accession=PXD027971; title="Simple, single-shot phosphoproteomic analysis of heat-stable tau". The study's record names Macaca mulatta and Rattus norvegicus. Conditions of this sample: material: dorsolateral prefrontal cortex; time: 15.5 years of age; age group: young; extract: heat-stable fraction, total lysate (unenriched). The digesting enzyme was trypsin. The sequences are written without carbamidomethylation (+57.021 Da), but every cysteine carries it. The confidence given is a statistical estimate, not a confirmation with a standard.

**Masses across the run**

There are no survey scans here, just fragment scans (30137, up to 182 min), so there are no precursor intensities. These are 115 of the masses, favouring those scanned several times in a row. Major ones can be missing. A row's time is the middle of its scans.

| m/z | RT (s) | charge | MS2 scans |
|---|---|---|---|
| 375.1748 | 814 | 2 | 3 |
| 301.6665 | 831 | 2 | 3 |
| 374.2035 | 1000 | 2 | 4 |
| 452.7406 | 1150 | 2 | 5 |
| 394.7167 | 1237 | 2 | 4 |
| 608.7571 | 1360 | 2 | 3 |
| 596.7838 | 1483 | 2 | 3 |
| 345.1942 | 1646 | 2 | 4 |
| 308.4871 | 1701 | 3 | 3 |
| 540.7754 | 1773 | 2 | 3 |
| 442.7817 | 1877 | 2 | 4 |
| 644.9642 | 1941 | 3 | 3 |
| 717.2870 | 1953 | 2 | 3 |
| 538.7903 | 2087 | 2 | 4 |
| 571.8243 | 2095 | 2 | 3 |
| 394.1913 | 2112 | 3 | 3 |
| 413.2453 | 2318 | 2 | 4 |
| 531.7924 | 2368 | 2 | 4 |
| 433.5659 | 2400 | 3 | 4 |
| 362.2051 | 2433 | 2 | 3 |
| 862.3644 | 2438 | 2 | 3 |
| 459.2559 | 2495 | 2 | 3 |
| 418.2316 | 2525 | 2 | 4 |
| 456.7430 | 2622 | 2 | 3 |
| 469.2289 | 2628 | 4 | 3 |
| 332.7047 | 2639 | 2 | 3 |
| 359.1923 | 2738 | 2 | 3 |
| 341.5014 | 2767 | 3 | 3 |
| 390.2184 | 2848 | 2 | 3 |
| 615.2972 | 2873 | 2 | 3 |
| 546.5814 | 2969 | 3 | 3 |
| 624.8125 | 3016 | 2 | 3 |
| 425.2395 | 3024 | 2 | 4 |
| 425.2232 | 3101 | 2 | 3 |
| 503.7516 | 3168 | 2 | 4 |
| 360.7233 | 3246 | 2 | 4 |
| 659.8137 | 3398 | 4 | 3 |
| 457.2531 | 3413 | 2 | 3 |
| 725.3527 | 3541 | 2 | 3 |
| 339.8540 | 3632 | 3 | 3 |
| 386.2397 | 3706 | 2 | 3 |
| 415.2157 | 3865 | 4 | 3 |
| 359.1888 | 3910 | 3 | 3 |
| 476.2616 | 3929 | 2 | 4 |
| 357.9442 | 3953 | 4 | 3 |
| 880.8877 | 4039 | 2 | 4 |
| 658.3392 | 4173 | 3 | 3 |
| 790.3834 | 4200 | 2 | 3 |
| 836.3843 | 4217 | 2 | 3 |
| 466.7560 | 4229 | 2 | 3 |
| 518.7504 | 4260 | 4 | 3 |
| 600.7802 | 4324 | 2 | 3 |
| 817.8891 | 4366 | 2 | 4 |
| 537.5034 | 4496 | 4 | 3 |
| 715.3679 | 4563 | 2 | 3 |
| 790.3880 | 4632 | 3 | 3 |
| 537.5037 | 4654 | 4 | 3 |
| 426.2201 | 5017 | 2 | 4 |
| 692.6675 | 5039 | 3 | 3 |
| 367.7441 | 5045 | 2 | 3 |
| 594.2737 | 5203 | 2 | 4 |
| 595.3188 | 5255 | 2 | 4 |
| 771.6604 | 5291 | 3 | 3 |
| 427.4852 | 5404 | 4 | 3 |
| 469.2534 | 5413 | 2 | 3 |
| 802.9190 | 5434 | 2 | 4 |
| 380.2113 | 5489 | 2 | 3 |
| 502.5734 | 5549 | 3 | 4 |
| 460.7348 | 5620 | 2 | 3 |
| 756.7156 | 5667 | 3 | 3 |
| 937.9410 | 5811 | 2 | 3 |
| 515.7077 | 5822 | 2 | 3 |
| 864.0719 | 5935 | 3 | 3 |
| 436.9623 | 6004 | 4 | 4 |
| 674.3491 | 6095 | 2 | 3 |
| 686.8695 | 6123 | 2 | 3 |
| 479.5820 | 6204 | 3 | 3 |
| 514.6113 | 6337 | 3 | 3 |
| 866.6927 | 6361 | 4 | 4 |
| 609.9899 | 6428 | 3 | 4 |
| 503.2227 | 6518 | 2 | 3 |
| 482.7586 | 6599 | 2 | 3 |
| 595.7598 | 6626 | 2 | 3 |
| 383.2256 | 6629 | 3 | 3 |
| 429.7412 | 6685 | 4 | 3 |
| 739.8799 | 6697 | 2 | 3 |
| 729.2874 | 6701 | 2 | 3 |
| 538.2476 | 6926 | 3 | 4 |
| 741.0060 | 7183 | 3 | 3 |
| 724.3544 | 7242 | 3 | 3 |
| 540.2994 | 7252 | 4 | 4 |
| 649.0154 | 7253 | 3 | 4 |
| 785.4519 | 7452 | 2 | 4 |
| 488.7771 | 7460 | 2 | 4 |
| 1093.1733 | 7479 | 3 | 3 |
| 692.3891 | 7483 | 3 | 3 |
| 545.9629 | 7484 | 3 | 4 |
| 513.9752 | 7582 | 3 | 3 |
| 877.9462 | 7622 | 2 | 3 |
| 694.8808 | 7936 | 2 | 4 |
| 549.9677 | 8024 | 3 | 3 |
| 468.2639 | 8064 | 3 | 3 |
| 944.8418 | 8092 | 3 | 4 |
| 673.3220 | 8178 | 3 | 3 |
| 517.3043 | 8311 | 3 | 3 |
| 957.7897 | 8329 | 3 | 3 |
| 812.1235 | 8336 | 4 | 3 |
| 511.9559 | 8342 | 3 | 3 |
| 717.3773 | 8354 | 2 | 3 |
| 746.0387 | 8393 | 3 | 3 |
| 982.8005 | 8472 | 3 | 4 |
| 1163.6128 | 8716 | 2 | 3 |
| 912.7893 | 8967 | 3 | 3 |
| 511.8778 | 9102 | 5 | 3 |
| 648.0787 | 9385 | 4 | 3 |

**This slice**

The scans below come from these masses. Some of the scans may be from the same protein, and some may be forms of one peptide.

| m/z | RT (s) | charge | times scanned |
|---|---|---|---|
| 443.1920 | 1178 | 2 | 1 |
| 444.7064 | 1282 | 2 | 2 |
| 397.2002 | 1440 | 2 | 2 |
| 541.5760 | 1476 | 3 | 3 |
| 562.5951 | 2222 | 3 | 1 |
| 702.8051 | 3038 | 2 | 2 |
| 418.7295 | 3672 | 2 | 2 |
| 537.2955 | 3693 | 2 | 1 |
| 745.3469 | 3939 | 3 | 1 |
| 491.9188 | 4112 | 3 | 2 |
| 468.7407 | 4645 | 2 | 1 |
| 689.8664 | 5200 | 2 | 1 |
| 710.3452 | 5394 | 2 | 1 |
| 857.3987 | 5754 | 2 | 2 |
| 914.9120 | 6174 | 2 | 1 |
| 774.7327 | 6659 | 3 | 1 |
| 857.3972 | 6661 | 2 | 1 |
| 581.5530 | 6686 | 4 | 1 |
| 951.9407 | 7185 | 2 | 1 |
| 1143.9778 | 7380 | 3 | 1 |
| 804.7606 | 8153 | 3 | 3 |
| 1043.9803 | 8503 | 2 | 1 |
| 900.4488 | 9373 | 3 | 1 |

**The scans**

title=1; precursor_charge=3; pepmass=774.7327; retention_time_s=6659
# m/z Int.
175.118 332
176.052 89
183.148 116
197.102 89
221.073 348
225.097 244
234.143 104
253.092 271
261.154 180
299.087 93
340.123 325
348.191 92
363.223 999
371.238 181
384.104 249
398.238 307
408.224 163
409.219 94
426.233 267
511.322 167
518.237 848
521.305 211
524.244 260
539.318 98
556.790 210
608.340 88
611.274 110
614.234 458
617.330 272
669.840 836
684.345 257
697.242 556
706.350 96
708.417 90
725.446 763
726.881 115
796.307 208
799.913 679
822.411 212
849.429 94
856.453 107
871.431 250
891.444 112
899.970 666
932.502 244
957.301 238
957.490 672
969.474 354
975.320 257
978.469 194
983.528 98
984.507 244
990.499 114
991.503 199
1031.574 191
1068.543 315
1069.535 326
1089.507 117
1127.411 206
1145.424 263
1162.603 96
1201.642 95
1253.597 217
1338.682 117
Best match: ALSHDSIFIPESGQDPTRPVR (firm)
Source protein: CRACD like (CRACDL, A0A1D5Q703)
Peak annotations: y6 2+ at 363.223, y12 2+ at 669.840, y6 at 725.446, y14 2+ at 799.913, y17 2+ at 957.490, y16 2+ at 899.970, y1 at 175.118, y19 2+ at 1069.535, SHD internal at 340.123, HD internal at 253.092, b5 at 524.244, y18 3+ at 684.345, b8 at 871.431, b9 at 984.507, SH internal at 225.097, y10 2+ at 556.790, y3 at 371.238, y12 at 1338.682, b6 at 611.274, y15 2+ at 856.453, b7-H2O at 706.350, b4 at 409.219, SIF internal at 348.191, y6-NH3 at 708.417, SH-CO internal at 197.102

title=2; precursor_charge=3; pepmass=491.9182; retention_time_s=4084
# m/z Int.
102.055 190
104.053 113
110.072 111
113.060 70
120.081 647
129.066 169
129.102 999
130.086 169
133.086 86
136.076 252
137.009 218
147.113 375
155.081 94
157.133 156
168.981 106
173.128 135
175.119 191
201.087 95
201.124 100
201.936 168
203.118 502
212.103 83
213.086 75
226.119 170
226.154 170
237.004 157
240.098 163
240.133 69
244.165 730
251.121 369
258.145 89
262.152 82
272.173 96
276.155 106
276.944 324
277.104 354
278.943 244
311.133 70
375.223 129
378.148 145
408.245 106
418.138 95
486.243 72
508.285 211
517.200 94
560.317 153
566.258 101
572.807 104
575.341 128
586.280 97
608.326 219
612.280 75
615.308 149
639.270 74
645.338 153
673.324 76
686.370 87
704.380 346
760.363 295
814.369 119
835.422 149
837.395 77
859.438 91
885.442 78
Best match: KDENKVDGMNVPK (firm)
Source protein: Eukaryotic translation initiation factor 4B (EIF4B, I0FPS4)
Peak annotations: y1-H2O at 129.102, y2 at 244.165, y1 at 147.113, y7 at 760.363, imm. E at 102.055, y2-H2O at 226.154, b2-H2O at 226.119, y1-NH3 at 130.086, y6 at 645.338, b5 at 615.308, imm. M at 104.053, b10 2+ at 566.258, DGMN internal at 418.138, y8 at 859.438, y12 2+ at 673.324, parent-NH3 3+ at 486.243

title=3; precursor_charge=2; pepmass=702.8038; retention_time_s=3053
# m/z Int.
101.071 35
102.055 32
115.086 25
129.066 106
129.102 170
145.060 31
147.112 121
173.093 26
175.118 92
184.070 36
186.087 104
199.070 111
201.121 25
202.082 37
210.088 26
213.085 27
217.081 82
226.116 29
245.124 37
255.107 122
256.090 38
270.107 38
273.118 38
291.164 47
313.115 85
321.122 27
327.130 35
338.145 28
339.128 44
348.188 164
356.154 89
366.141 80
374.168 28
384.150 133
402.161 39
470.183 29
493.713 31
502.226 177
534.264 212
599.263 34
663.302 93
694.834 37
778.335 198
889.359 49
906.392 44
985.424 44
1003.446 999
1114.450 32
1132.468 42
Best match: AGGSEPQDEWGGSK (firm)
Source protein: Neurabin-1 (PPP1R9A, H9FWV4)
Peak annotations: y9 at 1003.446, y5 at 534.264, y7 at 778.335, y9 2+ at 502.226, y1-H2O at 129.102, y4 at 348.188, b5-H2O at 384.150, b4-H2O at 255.107, y1 at 147.112, SE-H2O internal at 199.070, b2 at 129.066, b3 at 186.087, y6 at 663.302, SE internal at 217.081, y8-NH3 at 889.359, y3 at 291.164, y8 at 906.392, b5 at 402.161, b4 at 273.118, a4 at 245.124, GGS internal at 202.082, GGS-H2O internal at 184.070, a2 at 101.071, b11 at 1114.450, imm. E at 102.055, GS internal at 145.060, y9-NH3 2+ at 493.713, PQ internal at 226.116, EPQD internal at 470.183, a5 at 374.168

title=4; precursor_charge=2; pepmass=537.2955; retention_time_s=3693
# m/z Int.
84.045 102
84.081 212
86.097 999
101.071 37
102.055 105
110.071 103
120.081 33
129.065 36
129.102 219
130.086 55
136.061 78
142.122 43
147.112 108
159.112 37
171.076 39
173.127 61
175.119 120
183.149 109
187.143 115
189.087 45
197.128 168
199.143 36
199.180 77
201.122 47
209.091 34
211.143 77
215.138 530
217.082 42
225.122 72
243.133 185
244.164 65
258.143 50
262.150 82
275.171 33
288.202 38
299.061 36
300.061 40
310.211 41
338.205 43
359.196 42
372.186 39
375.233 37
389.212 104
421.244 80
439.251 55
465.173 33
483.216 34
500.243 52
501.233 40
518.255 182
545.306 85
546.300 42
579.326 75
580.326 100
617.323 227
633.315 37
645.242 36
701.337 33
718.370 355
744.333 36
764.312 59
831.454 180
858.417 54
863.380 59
Best match: ELLTVENQK (firm)
Source protein: CAP-Gly domain-containing protein (EGK_04303, G7N627)
Peak annotations: imm. L/I at 86.097, a2 at 215.138, y6 at 718.370, y5 at 617.323, y1-H2O at 129.102, imm. K-NH3 at 84.081, b2 at 243.133, y4 at 518.255, y7 at 831.454, y1 at 147.112, a1 at 102.055, y3 at 389.212, imm. E-H2O at 84.045, b2-H2O at 225.122, TV-CO internal at 173.127, y1-NH3 at 130.086, b4-H2O at 439.251, y4-H2O at 500.243, y2-NH3 at 258.143, TV internal at 201.122, b3-H2O at 338.205, y4-NH3 at 501.233, y3-NH3 at 372.186, imm. Q at 101.071, y2 at 275.171

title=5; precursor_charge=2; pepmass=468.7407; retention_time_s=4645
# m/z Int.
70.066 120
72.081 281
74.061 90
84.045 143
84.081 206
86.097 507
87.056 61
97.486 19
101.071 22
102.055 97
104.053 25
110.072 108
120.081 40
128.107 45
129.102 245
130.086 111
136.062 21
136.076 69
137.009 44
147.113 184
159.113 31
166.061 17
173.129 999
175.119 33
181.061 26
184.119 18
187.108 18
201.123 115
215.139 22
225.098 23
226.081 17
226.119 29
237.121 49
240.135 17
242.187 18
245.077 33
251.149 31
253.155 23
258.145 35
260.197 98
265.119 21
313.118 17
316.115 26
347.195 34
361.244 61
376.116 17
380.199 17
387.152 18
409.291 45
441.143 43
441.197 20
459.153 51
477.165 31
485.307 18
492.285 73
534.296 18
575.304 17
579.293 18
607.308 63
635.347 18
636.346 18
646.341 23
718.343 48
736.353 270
Best match: SIEDMTLK (firm)
Source protein: CAP-Gly domain-containing protein (EGK_04303, G7N627)
Peak annotations: a2 at 173.129, imm. L/I at 86.097, y6 at 736.353, y1-H2O at 129.102, imm. K-NH3 at 84.081, y1 at 147.113, imm. E-H2O at 84.045, b2 at 201.123, y1-NH3 at 130.086, y2 at 260.197, imm. E at 102.055, imm. T at 74.061, y4 at 492.285, y5 at 607.308, y3 at 361.244, y6-H2O at 718.343, ED internal at 245.077, EDMT internal at 477.165, imm. M at 104.053, TL internal at 215.139, y2-H2O at 242.187, EDM internal at 376.116

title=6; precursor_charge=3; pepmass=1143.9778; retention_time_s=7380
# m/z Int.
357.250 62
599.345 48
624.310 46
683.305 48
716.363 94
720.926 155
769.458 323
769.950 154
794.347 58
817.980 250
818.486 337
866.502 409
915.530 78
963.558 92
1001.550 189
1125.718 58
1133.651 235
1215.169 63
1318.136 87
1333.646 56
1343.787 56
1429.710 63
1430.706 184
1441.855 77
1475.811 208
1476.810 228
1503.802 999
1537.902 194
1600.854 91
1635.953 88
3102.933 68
Best match: TAPPRPNVPAPPPPNPPPPPPPLPPPLPSSTPIK with an M+1 precursor (good)
Source protein: WAS/WASL interacting protein family member 3 (WIPF3, A0A1D5RB54)
Peak annotations: b15 at 1503.802, y17 2+ at 866.502, y16 2+ 13C at 818.486, y15 2+ at 769.458, y16 2+ at 817.980, y11 at 1133.651, a15 13C at 1476.810, a15 at 1475.811, y15 at 1537.902, b10 at 1001.550, y14 2+ at 720.926, y19 2+ at 963.558, b16 at 1600.854, y3 at 357.250, y13 at 1343.787

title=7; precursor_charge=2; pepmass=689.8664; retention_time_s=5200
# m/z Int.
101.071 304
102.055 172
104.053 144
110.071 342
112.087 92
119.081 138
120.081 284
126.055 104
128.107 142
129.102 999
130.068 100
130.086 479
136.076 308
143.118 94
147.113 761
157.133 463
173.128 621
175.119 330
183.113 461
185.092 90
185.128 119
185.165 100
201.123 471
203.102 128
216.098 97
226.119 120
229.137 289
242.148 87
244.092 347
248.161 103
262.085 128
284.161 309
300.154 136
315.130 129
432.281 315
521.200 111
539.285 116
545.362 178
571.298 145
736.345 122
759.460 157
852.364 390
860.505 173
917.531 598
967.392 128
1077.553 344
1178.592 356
Best match: VTTCGTDVIALTK (firm)
Source protein: BLOC-1-related complex subunit 7 (BORCS7, G7N115)
Peak annotations: y1-H2O at 129.102, y1 at 147.113, a2 at 173.128, y9 at 917.531, y1-NH3 at 130.086, b2 at 201.123, IA-CO internal at 157.133, b2-H2O at 183.113, y11 at 1178.592, y10 at 1077.553, y4 at 432.281, b3-H2O at 284.161, y5 at 545.362, y8 at 860.505, y7 at 759.460, TT internal at 203.102, TC internal at 262.085, IA internal at 185.128, y10 2+ at 539.285, y2 at 248.161, TT-H2O internal at 185.092

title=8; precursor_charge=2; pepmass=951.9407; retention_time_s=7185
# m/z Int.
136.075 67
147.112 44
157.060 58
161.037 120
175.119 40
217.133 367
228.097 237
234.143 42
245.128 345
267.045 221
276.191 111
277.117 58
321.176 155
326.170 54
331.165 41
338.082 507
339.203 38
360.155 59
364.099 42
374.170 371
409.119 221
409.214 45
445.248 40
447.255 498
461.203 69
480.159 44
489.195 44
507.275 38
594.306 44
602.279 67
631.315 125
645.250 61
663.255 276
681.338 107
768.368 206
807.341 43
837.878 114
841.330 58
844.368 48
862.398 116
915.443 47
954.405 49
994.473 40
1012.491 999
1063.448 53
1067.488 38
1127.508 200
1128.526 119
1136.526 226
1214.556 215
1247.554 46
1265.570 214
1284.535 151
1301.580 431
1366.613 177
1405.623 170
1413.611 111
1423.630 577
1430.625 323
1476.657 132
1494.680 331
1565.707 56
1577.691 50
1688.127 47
Best match: LDPFESSDPFSSSSVSSK (good)
Source protein: Epidermal growth factor receptor substrate 15-like 1 (EPS15L1, F6SR49)
Peak annotations: y10 at 1012.491, y13 at 1301.580, PFE internal at 374.170, y14 at 1430.625, PFESSD internal at 663.255, y12 at 1214.556, y8 at 768.368, y11 at 1127.508, y3 at 321.176, y16 2+ at 837.878, y14-NH3 at 1413.611, y7 at 681.338, PFES internal at 461.203, b5 at 602.279, DPF internal at 360.155, b3 at 326.170, y15 at 1577.691, y9 at 915.443, DPFE internal at 489.195, y1 at 147.112, y6 at 594.306, y2 at 234.143, y10-H2O at 994.473, y5 at 507.275

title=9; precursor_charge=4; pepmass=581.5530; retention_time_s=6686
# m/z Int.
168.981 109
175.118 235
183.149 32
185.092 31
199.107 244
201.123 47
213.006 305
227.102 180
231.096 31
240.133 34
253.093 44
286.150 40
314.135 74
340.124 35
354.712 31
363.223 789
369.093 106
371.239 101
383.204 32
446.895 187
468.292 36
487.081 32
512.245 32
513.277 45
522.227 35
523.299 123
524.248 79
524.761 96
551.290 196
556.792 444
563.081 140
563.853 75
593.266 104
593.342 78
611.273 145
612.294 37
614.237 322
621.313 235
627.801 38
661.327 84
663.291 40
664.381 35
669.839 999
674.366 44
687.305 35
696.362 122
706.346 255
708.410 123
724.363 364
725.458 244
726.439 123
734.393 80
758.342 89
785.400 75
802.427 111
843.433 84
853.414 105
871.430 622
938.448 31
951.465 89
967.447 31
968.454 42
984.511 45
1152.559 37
Best match: ALSHDSIFIPESGQDPTRPVR with an M+1 precursor (firm)
Source protein: CRACD like (CRACDL, A0A1D5Q703)
Peak annotations: y12 2+ at 669.839, y6 2+ at 363.223, b8 at 871.430, y10 2+ at 556.792, b7 at 724.363, PESGQD internal at 614.237, b7-H2O at 706.346, PT internal at 199.107, y11 2+ at 621.313, y1 at 175.118, y12 3+ at 446.895, PE internal at 227.102, b6 at 611.273, y6-NH3 at 708.410, a7 at 696.362, b8-H2O at 853.414, b6-H2O at 593.266, y3 at 371.239, y12-NH3 2+ at 661.327, a8 at 843.433, b5 at 524.248, PES internal at 314.135, LS internal at 201.123, y9 2+ at 513.277, b9 at 984.511, HD internal at 253.093, SHD internal at 340.124, y6-NH3 2+ at 354.712

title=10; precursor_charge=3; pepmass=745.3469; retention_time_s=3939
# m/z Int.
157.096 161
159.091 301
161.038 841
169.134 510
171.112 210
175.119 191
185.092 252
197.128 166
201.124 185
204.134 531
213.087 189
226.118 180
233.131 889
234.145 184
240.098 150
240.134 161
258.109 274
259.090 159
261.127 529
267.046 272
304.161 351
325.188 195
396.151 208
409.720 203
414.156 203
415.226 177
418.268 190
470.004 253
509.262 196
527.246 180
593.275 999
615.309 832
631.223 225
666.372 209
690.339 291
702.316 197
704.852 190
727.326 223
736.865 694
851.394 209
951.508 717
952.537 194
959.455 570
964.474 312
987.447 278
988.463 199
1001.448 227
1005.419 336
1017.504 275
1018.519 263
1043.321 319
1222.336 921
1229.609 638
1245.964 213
Best match: no peptide assigned

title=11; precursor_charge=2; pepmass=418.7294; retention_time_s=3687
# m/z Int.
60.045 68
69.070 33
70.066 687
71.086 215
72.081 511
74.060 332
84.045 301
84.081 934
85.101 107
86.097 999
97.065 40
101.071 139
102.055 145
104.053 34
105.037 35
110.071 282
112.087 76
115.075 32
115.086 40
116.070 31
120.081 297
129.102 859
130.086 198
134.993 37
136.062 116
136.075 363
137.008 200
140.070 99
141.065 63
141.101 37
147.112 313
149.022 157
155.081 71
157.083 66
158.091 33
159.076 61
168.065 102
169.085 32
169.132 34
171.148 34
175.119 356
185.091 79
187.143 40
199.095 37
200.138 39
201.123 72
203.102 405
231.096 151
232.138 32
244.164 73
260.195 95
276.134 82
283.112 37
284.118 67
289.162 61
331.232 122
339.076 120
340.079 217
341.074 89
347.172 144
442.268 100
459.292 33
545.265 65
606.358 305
Best match: TEFQALK (firm)
Source protein: Neurabin-1 (PPP1R9A, H9FWV4)
Peak annotations: imm. L/I at 86.097, imm. K-NH3 at 84.081, y1-H2O at 129.102, a2 at 203.102, a1 at 74.060, y1 at 147.112, y5 at 606.358, imm. E-H2O at 84.045, imm. F at 120.081, y1-NH3 at 130.086, b2 at 231.096, imm. E at 102.055, FQA internal at 347.172, imm. Q at 101.071, y3 at 331.232, y4-NH3 at 442.268, y2 at 260.195, y4 at 459.292

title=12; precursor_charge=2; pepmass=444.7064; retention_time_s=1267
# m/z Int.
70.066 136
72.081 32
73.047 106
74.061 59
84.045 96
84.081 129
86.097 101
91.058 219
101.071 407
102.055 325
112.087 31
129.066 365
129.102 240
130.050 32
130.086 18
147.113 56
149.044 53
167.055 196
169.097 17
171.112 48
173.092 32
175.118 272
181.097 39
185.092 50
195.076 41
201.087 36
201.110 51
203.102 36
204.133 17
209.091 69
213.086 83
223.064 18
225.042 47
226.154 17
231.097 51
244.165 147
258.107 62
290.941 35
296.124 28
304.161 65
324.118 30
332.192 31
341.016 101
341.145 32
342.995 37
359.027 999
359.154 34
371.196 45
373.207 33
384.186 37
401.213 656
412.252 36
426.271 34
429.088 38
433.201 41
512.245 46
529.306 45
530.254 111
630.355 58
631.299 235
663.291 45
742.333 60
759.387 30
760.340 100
Best match: GAETEPER (firm)
Source protein: CRACD like (CRACDL, A0A1D5Q703)
Peak annotations: y3 at 401.213, a2 at 101.071, b2 at 129.066, imm. E at 102.055, y1 at 175.118, y5 at 631.299, imm. P at 70.066, y4 at 530.254, y6 at 760.340, imm. E-H2O at 84.045, y2 at 304.161, b3 at 258.107, y6-H2O at 742.333, imm. T at 74.061, y4-H2O at 512.245, y3-NH3 at 384.186, b4 at 359.154, b4-H2O at 341.145, imm. R-NH3 at 112.087

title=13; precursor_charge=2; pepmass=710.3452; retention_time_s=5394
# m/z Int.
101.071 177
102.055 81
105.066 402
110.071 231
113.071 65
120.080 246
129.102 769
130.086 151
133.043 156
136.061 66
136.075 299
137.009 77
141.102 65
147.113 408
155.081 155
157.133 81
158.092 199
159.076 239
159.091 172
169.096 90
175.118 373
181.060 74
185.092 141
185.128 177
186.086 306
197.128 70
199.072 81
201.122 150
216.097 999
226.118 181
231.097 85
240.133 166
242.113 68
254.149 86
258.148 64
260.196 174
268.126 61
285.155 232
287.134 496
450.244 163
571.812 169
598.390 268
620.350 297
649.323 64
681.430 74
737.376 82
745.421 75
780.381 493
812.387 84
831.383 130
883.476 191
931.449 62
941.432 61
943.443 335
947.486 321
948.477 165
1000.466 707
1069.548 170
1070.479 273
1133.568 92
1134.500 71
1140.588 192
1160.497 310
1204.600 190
Best match: SQAWSDM(+15.99)PQIIK (good)
Source protein: CRACD like (CRACDL, A0A1D5Q703)
Peak annotations: b2 at 216.097, y1-H2O at 129.102, b3 at 287.134, y1 at 147.113, y8 at 947.486, b10 at 1160.497, y5 at 598.390, y10 at 1204.600, imm. Q at 101.071, y2 at 260.196, imm. W at 159.091, y1-NH3 at 130.086, y9 at 1133.568, b2-NH3 at 199.072, y6 at 745.421, y6-CH4SO at 681.430

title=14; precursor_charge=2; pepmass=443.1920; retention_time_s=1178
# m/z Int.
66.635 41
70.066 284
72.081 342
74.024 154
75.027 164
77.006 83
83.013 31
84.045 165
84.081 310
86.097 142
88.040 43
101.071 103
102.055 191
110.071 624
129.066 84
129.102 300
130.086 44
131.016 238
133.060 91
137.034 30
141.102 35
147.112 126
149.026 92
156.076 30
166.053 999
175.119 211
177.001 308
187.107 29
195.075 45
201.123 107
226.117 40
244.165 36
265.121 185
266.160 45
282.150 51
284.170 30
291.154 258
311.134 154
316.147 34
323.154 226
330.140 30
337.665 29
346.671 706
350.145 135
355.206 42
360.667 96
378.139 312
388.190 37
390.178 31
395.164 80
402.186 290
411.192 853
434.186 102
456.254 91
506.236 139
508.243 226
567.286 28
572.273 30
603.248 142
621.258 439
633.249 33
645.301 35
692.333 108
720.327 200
Best match: (-17.03)-QEHKDVM(+15.99) (firm)
Source protein: Glial fibrillary acidic protein (GFAP, I2CYJ9)
Peak annotations: y1 at 166.053, parent-CH4SO 2+ at 411.192, imm. H at 110.071, b5 at 621.258, imm. V at 72.081, b3 at 378.139, imm. K-NH3 at 84.081, y5-CH4SO 2+ at 291.154, y4 at 508.243, y5 2+ at 323.154, b6 at 720.327, imm. E at 102.055, y2 at 265.121, a1 at 84.045, b5 2+ at 311.134, b5-H2O at 603.248, b4 at 506.236, a3 at 350.145, a6 at 692.333, y2-CH4SO at 201.123, imm. Q at 101.071, parent-H2O 2+ at 434.186, b6 2+ at 360.667, HK internal at 266.160, imm. D at 88.040, y5 at 645.301, y3-CH4SO at 316.147

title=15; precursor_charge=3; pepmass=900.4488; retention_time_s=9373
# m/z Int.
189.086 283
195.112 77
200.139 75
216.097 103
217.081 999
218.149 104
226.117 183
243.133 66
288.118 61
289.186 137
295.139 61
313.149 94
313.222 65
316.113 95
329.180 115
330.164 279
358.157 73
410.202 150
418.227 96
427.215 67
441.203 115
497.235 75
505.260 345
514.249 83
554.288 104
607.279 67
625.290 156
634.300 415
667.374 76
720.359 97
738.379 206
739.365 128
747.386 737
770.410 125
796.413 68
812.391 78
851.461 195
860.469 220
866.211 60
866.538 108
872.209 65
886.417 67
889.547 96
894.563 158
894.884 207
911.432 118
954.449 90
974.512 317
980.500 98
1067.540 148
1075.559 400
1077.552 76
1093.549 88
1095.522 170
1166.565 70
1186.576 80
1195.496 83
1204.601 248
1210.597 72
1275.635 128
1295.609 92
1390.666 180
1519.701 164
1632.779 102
Best match: SEIPSPQSQLLEDAETNLLESEAAK (firm)
Source protein: Neurabin-1 (PPP1R9A, H9FWV4)
Peak annotations: b2 at 217.081, y7 at 747.386, y6 at 634.300, y10 at 1075.559, y5 at 505.260, y9 at 974.512, a2 at 189.086, b3 at 330.164, y11 at 1204.601, y8 at 860.469, PQ internal at 226.117, y13 at 1390.666, y14 at 1519.701, PSPQSQ internal at 625.290, PSPQ internal at 410.202, b10 at 1067.540, y3 at 289.186, b7 at 739.365, y12 at 1275.635, SQL internal at 329.180, PQSQL internal at 554.288, y2 at 218.149, QS internal at 216.097, y15 at 1632.779, y4 at 418.227, EDA internal at 316.113, SPQ internal at 313.149, b9 at 954.449, y20 2+ at 1093.549, b5 at 514.249, PQSQLL internal at 667.374, PSPQS internal at 497.235, y2-H2O at 200.139, LED internal at 358.157, b4 at 427.215, EI internal at 243.133, SEA internal at 288.118, SPQ-H2O internal at 295.139

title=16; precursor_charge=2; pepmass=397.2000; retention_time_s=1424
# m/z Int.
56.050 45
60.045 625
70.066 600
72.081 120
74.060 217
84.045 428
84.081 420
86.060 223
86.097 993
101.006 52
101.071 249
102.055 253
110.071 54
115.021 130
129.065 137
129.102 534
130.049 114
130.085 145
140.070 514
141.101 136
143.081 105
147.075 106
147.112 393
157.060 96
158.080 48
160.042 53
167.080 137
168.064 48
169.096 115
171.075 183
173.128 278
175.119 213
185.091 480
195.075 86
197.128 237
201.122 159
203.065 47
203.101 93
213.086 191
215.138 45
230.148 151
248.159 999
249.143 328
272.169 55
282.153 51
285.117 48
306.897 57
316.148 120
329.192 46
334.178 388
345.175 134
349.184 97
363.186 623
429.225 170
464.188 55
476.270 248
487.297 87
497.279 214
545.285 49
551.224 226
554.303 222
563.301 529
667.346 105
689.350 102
Best match: ETSLDTK (good)
Source protein: Glial fibrillary acidic protein (GFAP, I2CYJ9)
Peak annotations: y2 at 248.159, imm. L/I at 86.097, imm. S at 60.045, y3 at 363.186, y1-H2O at 129.102, y5 at 563.301, imm. E-H2O at 84.045, imm. K-NH3 at 84.081, y1 at 147.112, a1 at 102.055, y4 at 476.270, imm. T at 74.060, b2-H2O at 213.086, y2-H2O at 230.148, y1-NH3 at 130.085, y3-H2O at 345.175, SLD internal at 316.148, a2 at 203.101, y5 2+ at 282.153, y5-H2O at 545.285

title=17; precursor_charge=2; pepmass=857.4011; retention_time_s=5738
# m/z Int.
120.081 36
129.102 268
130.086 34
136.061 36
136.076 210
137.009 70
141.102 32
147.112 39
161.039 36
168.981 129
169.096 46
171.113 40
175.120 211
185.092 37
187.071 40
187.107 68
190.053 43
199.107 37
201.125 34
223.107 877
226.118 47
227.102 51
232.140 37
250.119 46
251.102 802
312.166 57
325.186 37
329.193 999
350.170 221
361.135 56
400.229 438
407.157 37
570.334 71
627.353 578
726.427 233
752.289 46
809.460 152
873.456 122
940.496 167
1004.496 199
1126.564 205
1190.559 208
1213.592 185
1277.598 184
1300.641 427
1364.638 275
Best match: SYVSSGEMM(+15.99)VGGLAPGR (good)
Source protein: Glial fibrillary acidic protein (GFAP, I2CYJ9)
Peak annotations: y3 at 329.193, a2 at 223.107, b2 at 251.102, y7 at 627.353, y4 at 400.229, y14 at 1364.638, y8 at 726.427, b3 at 350.170, y1 at 175.120, imm. Y at 136.076, y12 at 1190.559, y12-CH4SO at 1126.564, y10 at 1004.496, y13-CH4SO at 1213.592, y13 at 1277.598, y10-CH4SO at 940.496, y9-CH4SO at 809.460, y9 at 873.456, y6 at 570.334, VS internal at 187.107, y3-NH3 at 312.166, SSGE internal at 361.135, APG internal at 226.118, AP internal at 169.096, GE internal at 187.071, GL internal at 171.113, y2 at 232.140, AP-CO internal at 141.102

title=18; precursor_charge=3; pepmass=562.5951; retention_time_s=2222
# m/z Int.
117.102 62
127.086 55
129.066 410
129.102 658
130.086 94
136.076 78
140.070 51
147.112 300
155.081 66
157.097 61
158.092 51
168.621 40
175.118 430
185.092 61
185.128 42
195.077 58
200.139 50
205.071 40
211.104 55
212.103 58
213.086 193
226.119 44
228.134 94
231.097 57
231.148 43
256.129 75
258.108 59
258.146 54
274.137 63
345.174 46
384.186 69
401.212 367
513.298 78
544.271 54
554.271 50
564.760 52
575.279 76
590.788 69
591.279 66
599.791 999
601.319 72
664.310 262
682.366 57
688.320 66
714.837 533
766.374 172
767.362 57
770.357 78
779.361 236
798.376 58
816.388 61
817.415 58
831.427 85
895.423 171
Against scan 12, this peptide measures about 797.37 Da heavier. The peaks in common include scan 12's b2, b3, y1 and y3.
Best match: GAETEPERGAGTEPER (firm)
Source protein: CRACD like (CRACDL, A0A1D5Q703)
Peak annotations: y11 2+ at 599.791, y13 2+ at 714.837, y1 at 175.118, b2 at 129.066, y3 at 401.212, y12 2+ at 664.310, y14 2+ at 779.361, ET-H2O internal at 213.086, y14-H2O 2+ at 770.357, y11-H2O 2+ at 590.788, y3-NH3 at 384.186, y11-NH3 2+ at 591.279, y6 at 688.320, y8 at 816.388, b3 at 258.108, y8-H2O at 798.376, ET internal at 231.097, y1-NH3 at 158.092

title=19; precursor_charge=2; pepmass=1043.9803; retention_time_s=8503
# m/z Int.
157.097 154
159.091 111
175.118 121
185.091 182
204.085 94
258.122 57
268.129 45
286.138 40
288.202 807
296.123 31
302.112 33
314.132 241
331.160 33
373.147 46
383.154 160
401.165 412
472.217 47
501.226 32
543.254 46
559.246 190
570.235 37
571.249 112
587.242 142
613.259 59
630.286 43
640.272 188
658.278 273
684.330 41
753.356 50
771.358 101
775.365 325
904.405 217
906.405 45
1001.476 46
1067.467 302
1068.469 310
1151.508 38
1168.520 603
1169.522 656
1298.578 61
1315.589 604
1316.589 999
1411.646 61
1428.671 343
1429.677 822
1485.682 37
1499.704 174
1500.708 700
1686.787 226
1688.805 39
Best match: no confident match
Some peaks fit a peptide that may have been co-isolated: SPTDWALFTYEGNSNDIR, 2+, precursor 1043.48. Ions: y1 at 175.118, b2 at 185.091, b3 at 286.138, y2 at 288.202, b4 at 401.165, b5 at 587.242, y7 at 775.365, y10 at 1168.520, y11 at 1315.589, y12 at 1428.671, y13 at 1499.704

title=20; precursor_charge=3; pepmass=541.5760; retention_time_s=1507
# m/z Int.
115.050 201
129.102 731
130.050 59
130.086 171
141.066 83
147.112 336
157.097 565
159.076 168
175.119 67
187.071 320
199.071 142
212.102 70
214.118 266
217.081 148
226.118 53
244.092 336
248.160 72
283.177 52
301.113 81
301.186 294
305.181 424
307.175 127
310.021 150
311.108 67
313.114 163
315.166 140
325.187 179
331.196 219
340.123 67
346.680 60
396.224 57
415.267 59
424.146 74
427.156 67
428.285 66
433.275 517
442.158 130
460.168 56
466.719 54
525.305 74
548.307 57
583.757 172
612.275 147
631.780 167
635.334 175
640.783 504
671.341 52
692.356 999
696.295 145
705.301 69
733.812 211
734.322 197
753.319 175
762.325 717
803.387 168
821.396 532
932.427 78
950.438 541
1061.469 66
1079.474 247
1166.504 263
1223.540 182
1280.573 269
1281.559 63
Best match: no peptide assigned

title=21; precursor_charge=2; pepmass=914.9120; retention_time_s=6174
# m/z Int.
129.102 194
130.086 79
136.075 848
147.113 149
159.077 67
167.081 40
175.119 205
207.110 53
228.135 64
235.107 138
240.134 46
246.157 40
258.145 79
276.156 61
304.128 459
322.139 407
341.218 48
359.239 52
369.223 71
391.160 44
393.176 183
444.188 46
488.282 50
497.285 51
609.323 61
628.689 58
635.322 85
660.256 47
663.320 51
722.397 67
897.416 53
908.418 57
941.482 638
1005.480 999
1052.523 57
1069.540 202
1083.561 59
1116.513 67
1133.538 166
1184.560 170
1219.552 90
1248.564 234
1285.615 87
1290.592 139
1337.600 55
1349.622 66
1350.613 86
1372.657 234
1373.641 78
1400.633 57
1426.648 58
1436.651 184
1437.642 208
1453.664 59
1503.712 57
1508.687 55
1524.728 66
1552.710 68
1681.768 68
Best match: ASYASTDQPSWM(+15.99)ELAR (firm)
Source protein: CRACD like (CRACDL, A0A1D5Q703)
Peak annotations: y8 at 1005.480, imm. Y at 136.075, y8-CH4SO at 941.482, b3-H2O at 304.128, b3 at 322.139, y10 at 1248.564, y1 at 175.119, y9-CH4SO at 1069.540, y12 at 1436.651, b4 at 393.176, y9 at 1133.538, YA internal at 235.107, y11-CH4SO at 1285.615, y5 at 635.322, b2 at 159.077, y9-NH3 at 1116.513, y11 at 1349.622, y7 at 908.418, YA-CO internal at 207.110, y3 at 359.239, y4 at 488.282, y2 at 246.157

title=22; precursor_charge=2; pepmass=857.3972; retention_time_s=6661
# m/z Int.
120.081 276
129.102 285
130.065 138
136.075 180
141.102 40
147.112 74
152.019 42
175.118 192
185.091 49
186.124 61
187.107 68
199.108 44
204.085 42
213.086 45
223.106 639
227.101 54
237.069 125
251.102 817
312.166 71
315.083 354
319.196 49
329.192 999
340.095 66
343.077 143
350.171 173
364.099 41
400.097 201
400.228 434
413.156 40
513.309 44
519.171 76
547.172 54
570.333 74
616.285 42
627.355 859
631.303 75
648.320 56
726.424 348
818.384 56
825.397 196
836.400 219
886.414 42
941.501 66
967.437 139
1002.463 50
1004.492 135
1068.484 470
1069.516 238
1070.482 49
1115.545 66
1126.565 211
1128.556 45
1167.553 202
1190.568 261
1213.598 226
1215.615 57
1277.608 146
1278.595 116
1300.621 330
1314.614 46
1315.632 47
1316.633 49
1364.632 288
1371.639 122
Same precursor as scan 17, but 15 min later. A modification may sit on another residue here, which would move the fragments between the two sites. Recurring here: scan 17's y4, y6, y7, y8, y10, y12, y13 and y14.
Best match: SYVSSGEM(+15.99)MVGGLAPGR (tentative) or SYVSSGEMM(+15.99)VGGLAPGR (tentative)
Source protein: Glial fibrillary acidic protein (GFAP, I2CYJ9)
Peak annotations for the leading candidate: y3 at 329.192, y7 at 627.355, b2 at 251.102, a2 at 223.106, y4 at 400.228, y8 at 726.424, y14-CH4SO at 1300.621, y14 at 1364.632, y12 at 1190.568, y13-CH4SO at 1213.598, y12-CH4SO at 1126.565, parent-CH4SO 2+ at 825.397, y1 at 175.118, imm. Y at 136.075, b3 at 350.171, y13 at 1277.608, y10 at 1004.492, y6 at 570.333, y3-NH3 at 312.166, VS internal at 187.107, y11-H2O at 1115.545, y5 at 513.309

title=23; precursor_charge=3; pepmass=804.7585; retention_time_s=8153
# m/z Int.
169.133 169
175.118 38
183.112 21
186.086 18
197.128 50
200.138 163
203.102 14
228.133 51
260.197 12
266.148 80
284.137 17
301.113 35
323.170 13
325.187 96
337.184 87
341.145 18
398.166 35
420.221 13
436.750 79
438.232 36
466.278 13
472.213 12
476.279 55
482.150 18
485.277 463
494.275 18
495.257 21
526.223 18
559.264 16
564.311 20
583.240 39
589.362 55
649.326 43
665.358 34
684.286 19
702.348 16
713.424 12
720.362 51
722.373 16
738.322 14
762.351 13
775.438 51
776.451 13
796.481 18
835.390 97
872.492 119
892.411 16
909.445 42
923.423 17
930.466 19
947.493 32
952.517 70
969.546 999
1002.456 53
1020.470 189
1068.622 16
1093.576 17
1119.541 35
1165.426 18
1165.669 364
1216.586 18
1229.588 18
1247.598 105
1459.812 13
Best match: NLPPAATGPGADGQPVPPWITVTR (firm)
Source protein: CRACD like (CRACDL, A0A1D5Q703)
Peak annotations: y8 at 969.546, y8 2+ at 485.277, y10 at 1165.669, PV-CO internal at 169.133, a2 at 200.138, y7 at 872.492, b14 at 1247.598, b3 at 325.187, PPAA internal at 337.184, PPA internal at 266.148, y7 2+ at 436.750, y8-NH3 at 952.517, y5 at 589.362, y4 at 476.279, y6 at 775.438, b2 at 228.133, PV internal at 197.128, y1 at 175.118, PPAAT internal at 438.232, DGQ internal at 301.113, b13 at 1119.541, DGQP internal at 398.166, b7 at 665.358, b11 at 947.493, b6 at 564.311, b11-NH3 at 930.466, PGADGQ internal at 526.223, b14-H2O at 1229.588, GQ internal at 186.086, PGAD internal at 341.145, PPWI internal at 494.275, PW internal at 284.137, y9 at 1068.622, b8 at 722.373

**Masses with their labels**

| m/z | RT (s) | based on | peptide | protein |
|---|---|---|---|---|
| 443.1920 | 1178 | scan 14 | (-17.03)-QEHKDVM(+15.99) | GFAP |
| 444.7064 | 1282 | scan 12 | GAETEPER | CRACDL |
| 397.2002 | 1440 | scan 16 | ETSLDTK | GFAP |
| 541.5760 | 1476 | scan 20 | no label | - |
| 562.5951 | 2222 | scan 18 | GAETEPERGAGTEPER | CRACDL |
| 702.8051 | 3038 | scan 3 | AGGSEPQDEWGGSK | PPP1R9A |
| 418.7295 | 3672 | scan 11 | TEFQALK | PPP1R9A |
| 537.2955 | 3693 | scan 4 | ELLTVENQK | CAP-Gly domain-containing protein (G7N627) |
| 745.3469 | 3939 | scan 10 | no label | - |
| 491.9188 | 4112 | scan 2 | KDENKVDGMNVPK | EIF4B |
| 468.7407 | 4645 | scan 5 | SIEDMTLK | CAP-Gly domain-containing protein (G7N627) |
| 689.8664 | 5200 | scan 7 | VTTCGTDVIALTK | BORCS7 |
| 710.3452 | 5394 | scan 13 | SQAWSDM(+15.99)PQIIK | CRACDL |
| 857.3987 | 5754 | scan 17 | SYVSSGEMM(+15.99)VGGLAPGR | GFAP |
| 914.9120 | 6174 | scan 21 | ASYASTDQPSWM(+15.99)ELAR | CRACDL |
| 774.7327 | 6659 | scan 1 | ALSHDSIFIPESGQDPTRPVR | CRACDL |
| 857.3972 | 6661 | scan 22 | SYVSSGEM(+15.99)MVGGLAPGR (site uncertain) | GFAP |
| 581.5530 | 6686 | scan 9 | ALSHDSIFIPESGQDPTRPVR with an M+1 precursor | CRACDL |
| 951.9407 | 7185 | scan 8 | LDPFESSDPFSSSSVSSK | EPS15L1 |
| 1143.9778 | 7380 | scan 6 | TAPPRPNVPAPPPPNPPPPPPPLPPPLPSSTPIK with an M+1 precursor | WIPF3 |
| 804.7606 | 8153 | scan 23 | NLPPAATGPGADGQPVPPWITVTR | CRACDL |
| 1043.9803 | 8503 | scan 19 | no label | - |
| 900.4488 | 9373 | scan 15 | SEIPSPQSQLLEDAETNLLESEAAK | PPP1R9A |

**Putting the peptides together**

- Scans 1, 9, 12, 13, 18, 21 and 23: 6 peptides of CRACD like (CRACDL, A0A1D5Q703). These scans cover residues 118-138, 491-514, 907-930, 1026-1041 and 1044-1055 of its 1055 residues.
- Scans 3, 11 and 15: 3 peptides of Neurabin-1 (PPP1R9A, H9FWV4). These scans cover residues 25-31, 166-179 and 334-358 of its 1319 residues.
- Scans 4 and 5: 2 peptides of CAP-Gly domain-containing protein (EGK_04303, G7N627). These scans cover residues 978-985 and 1142-1150 of its 1438 residues.
- Scans 14, 16, 17 and 22: 3 peptides of Glial fibrillary acidic protein (GFAP, I2CYJ9). These scans cover residues 13-29, 391-397 and 426-432 of its 432 residues.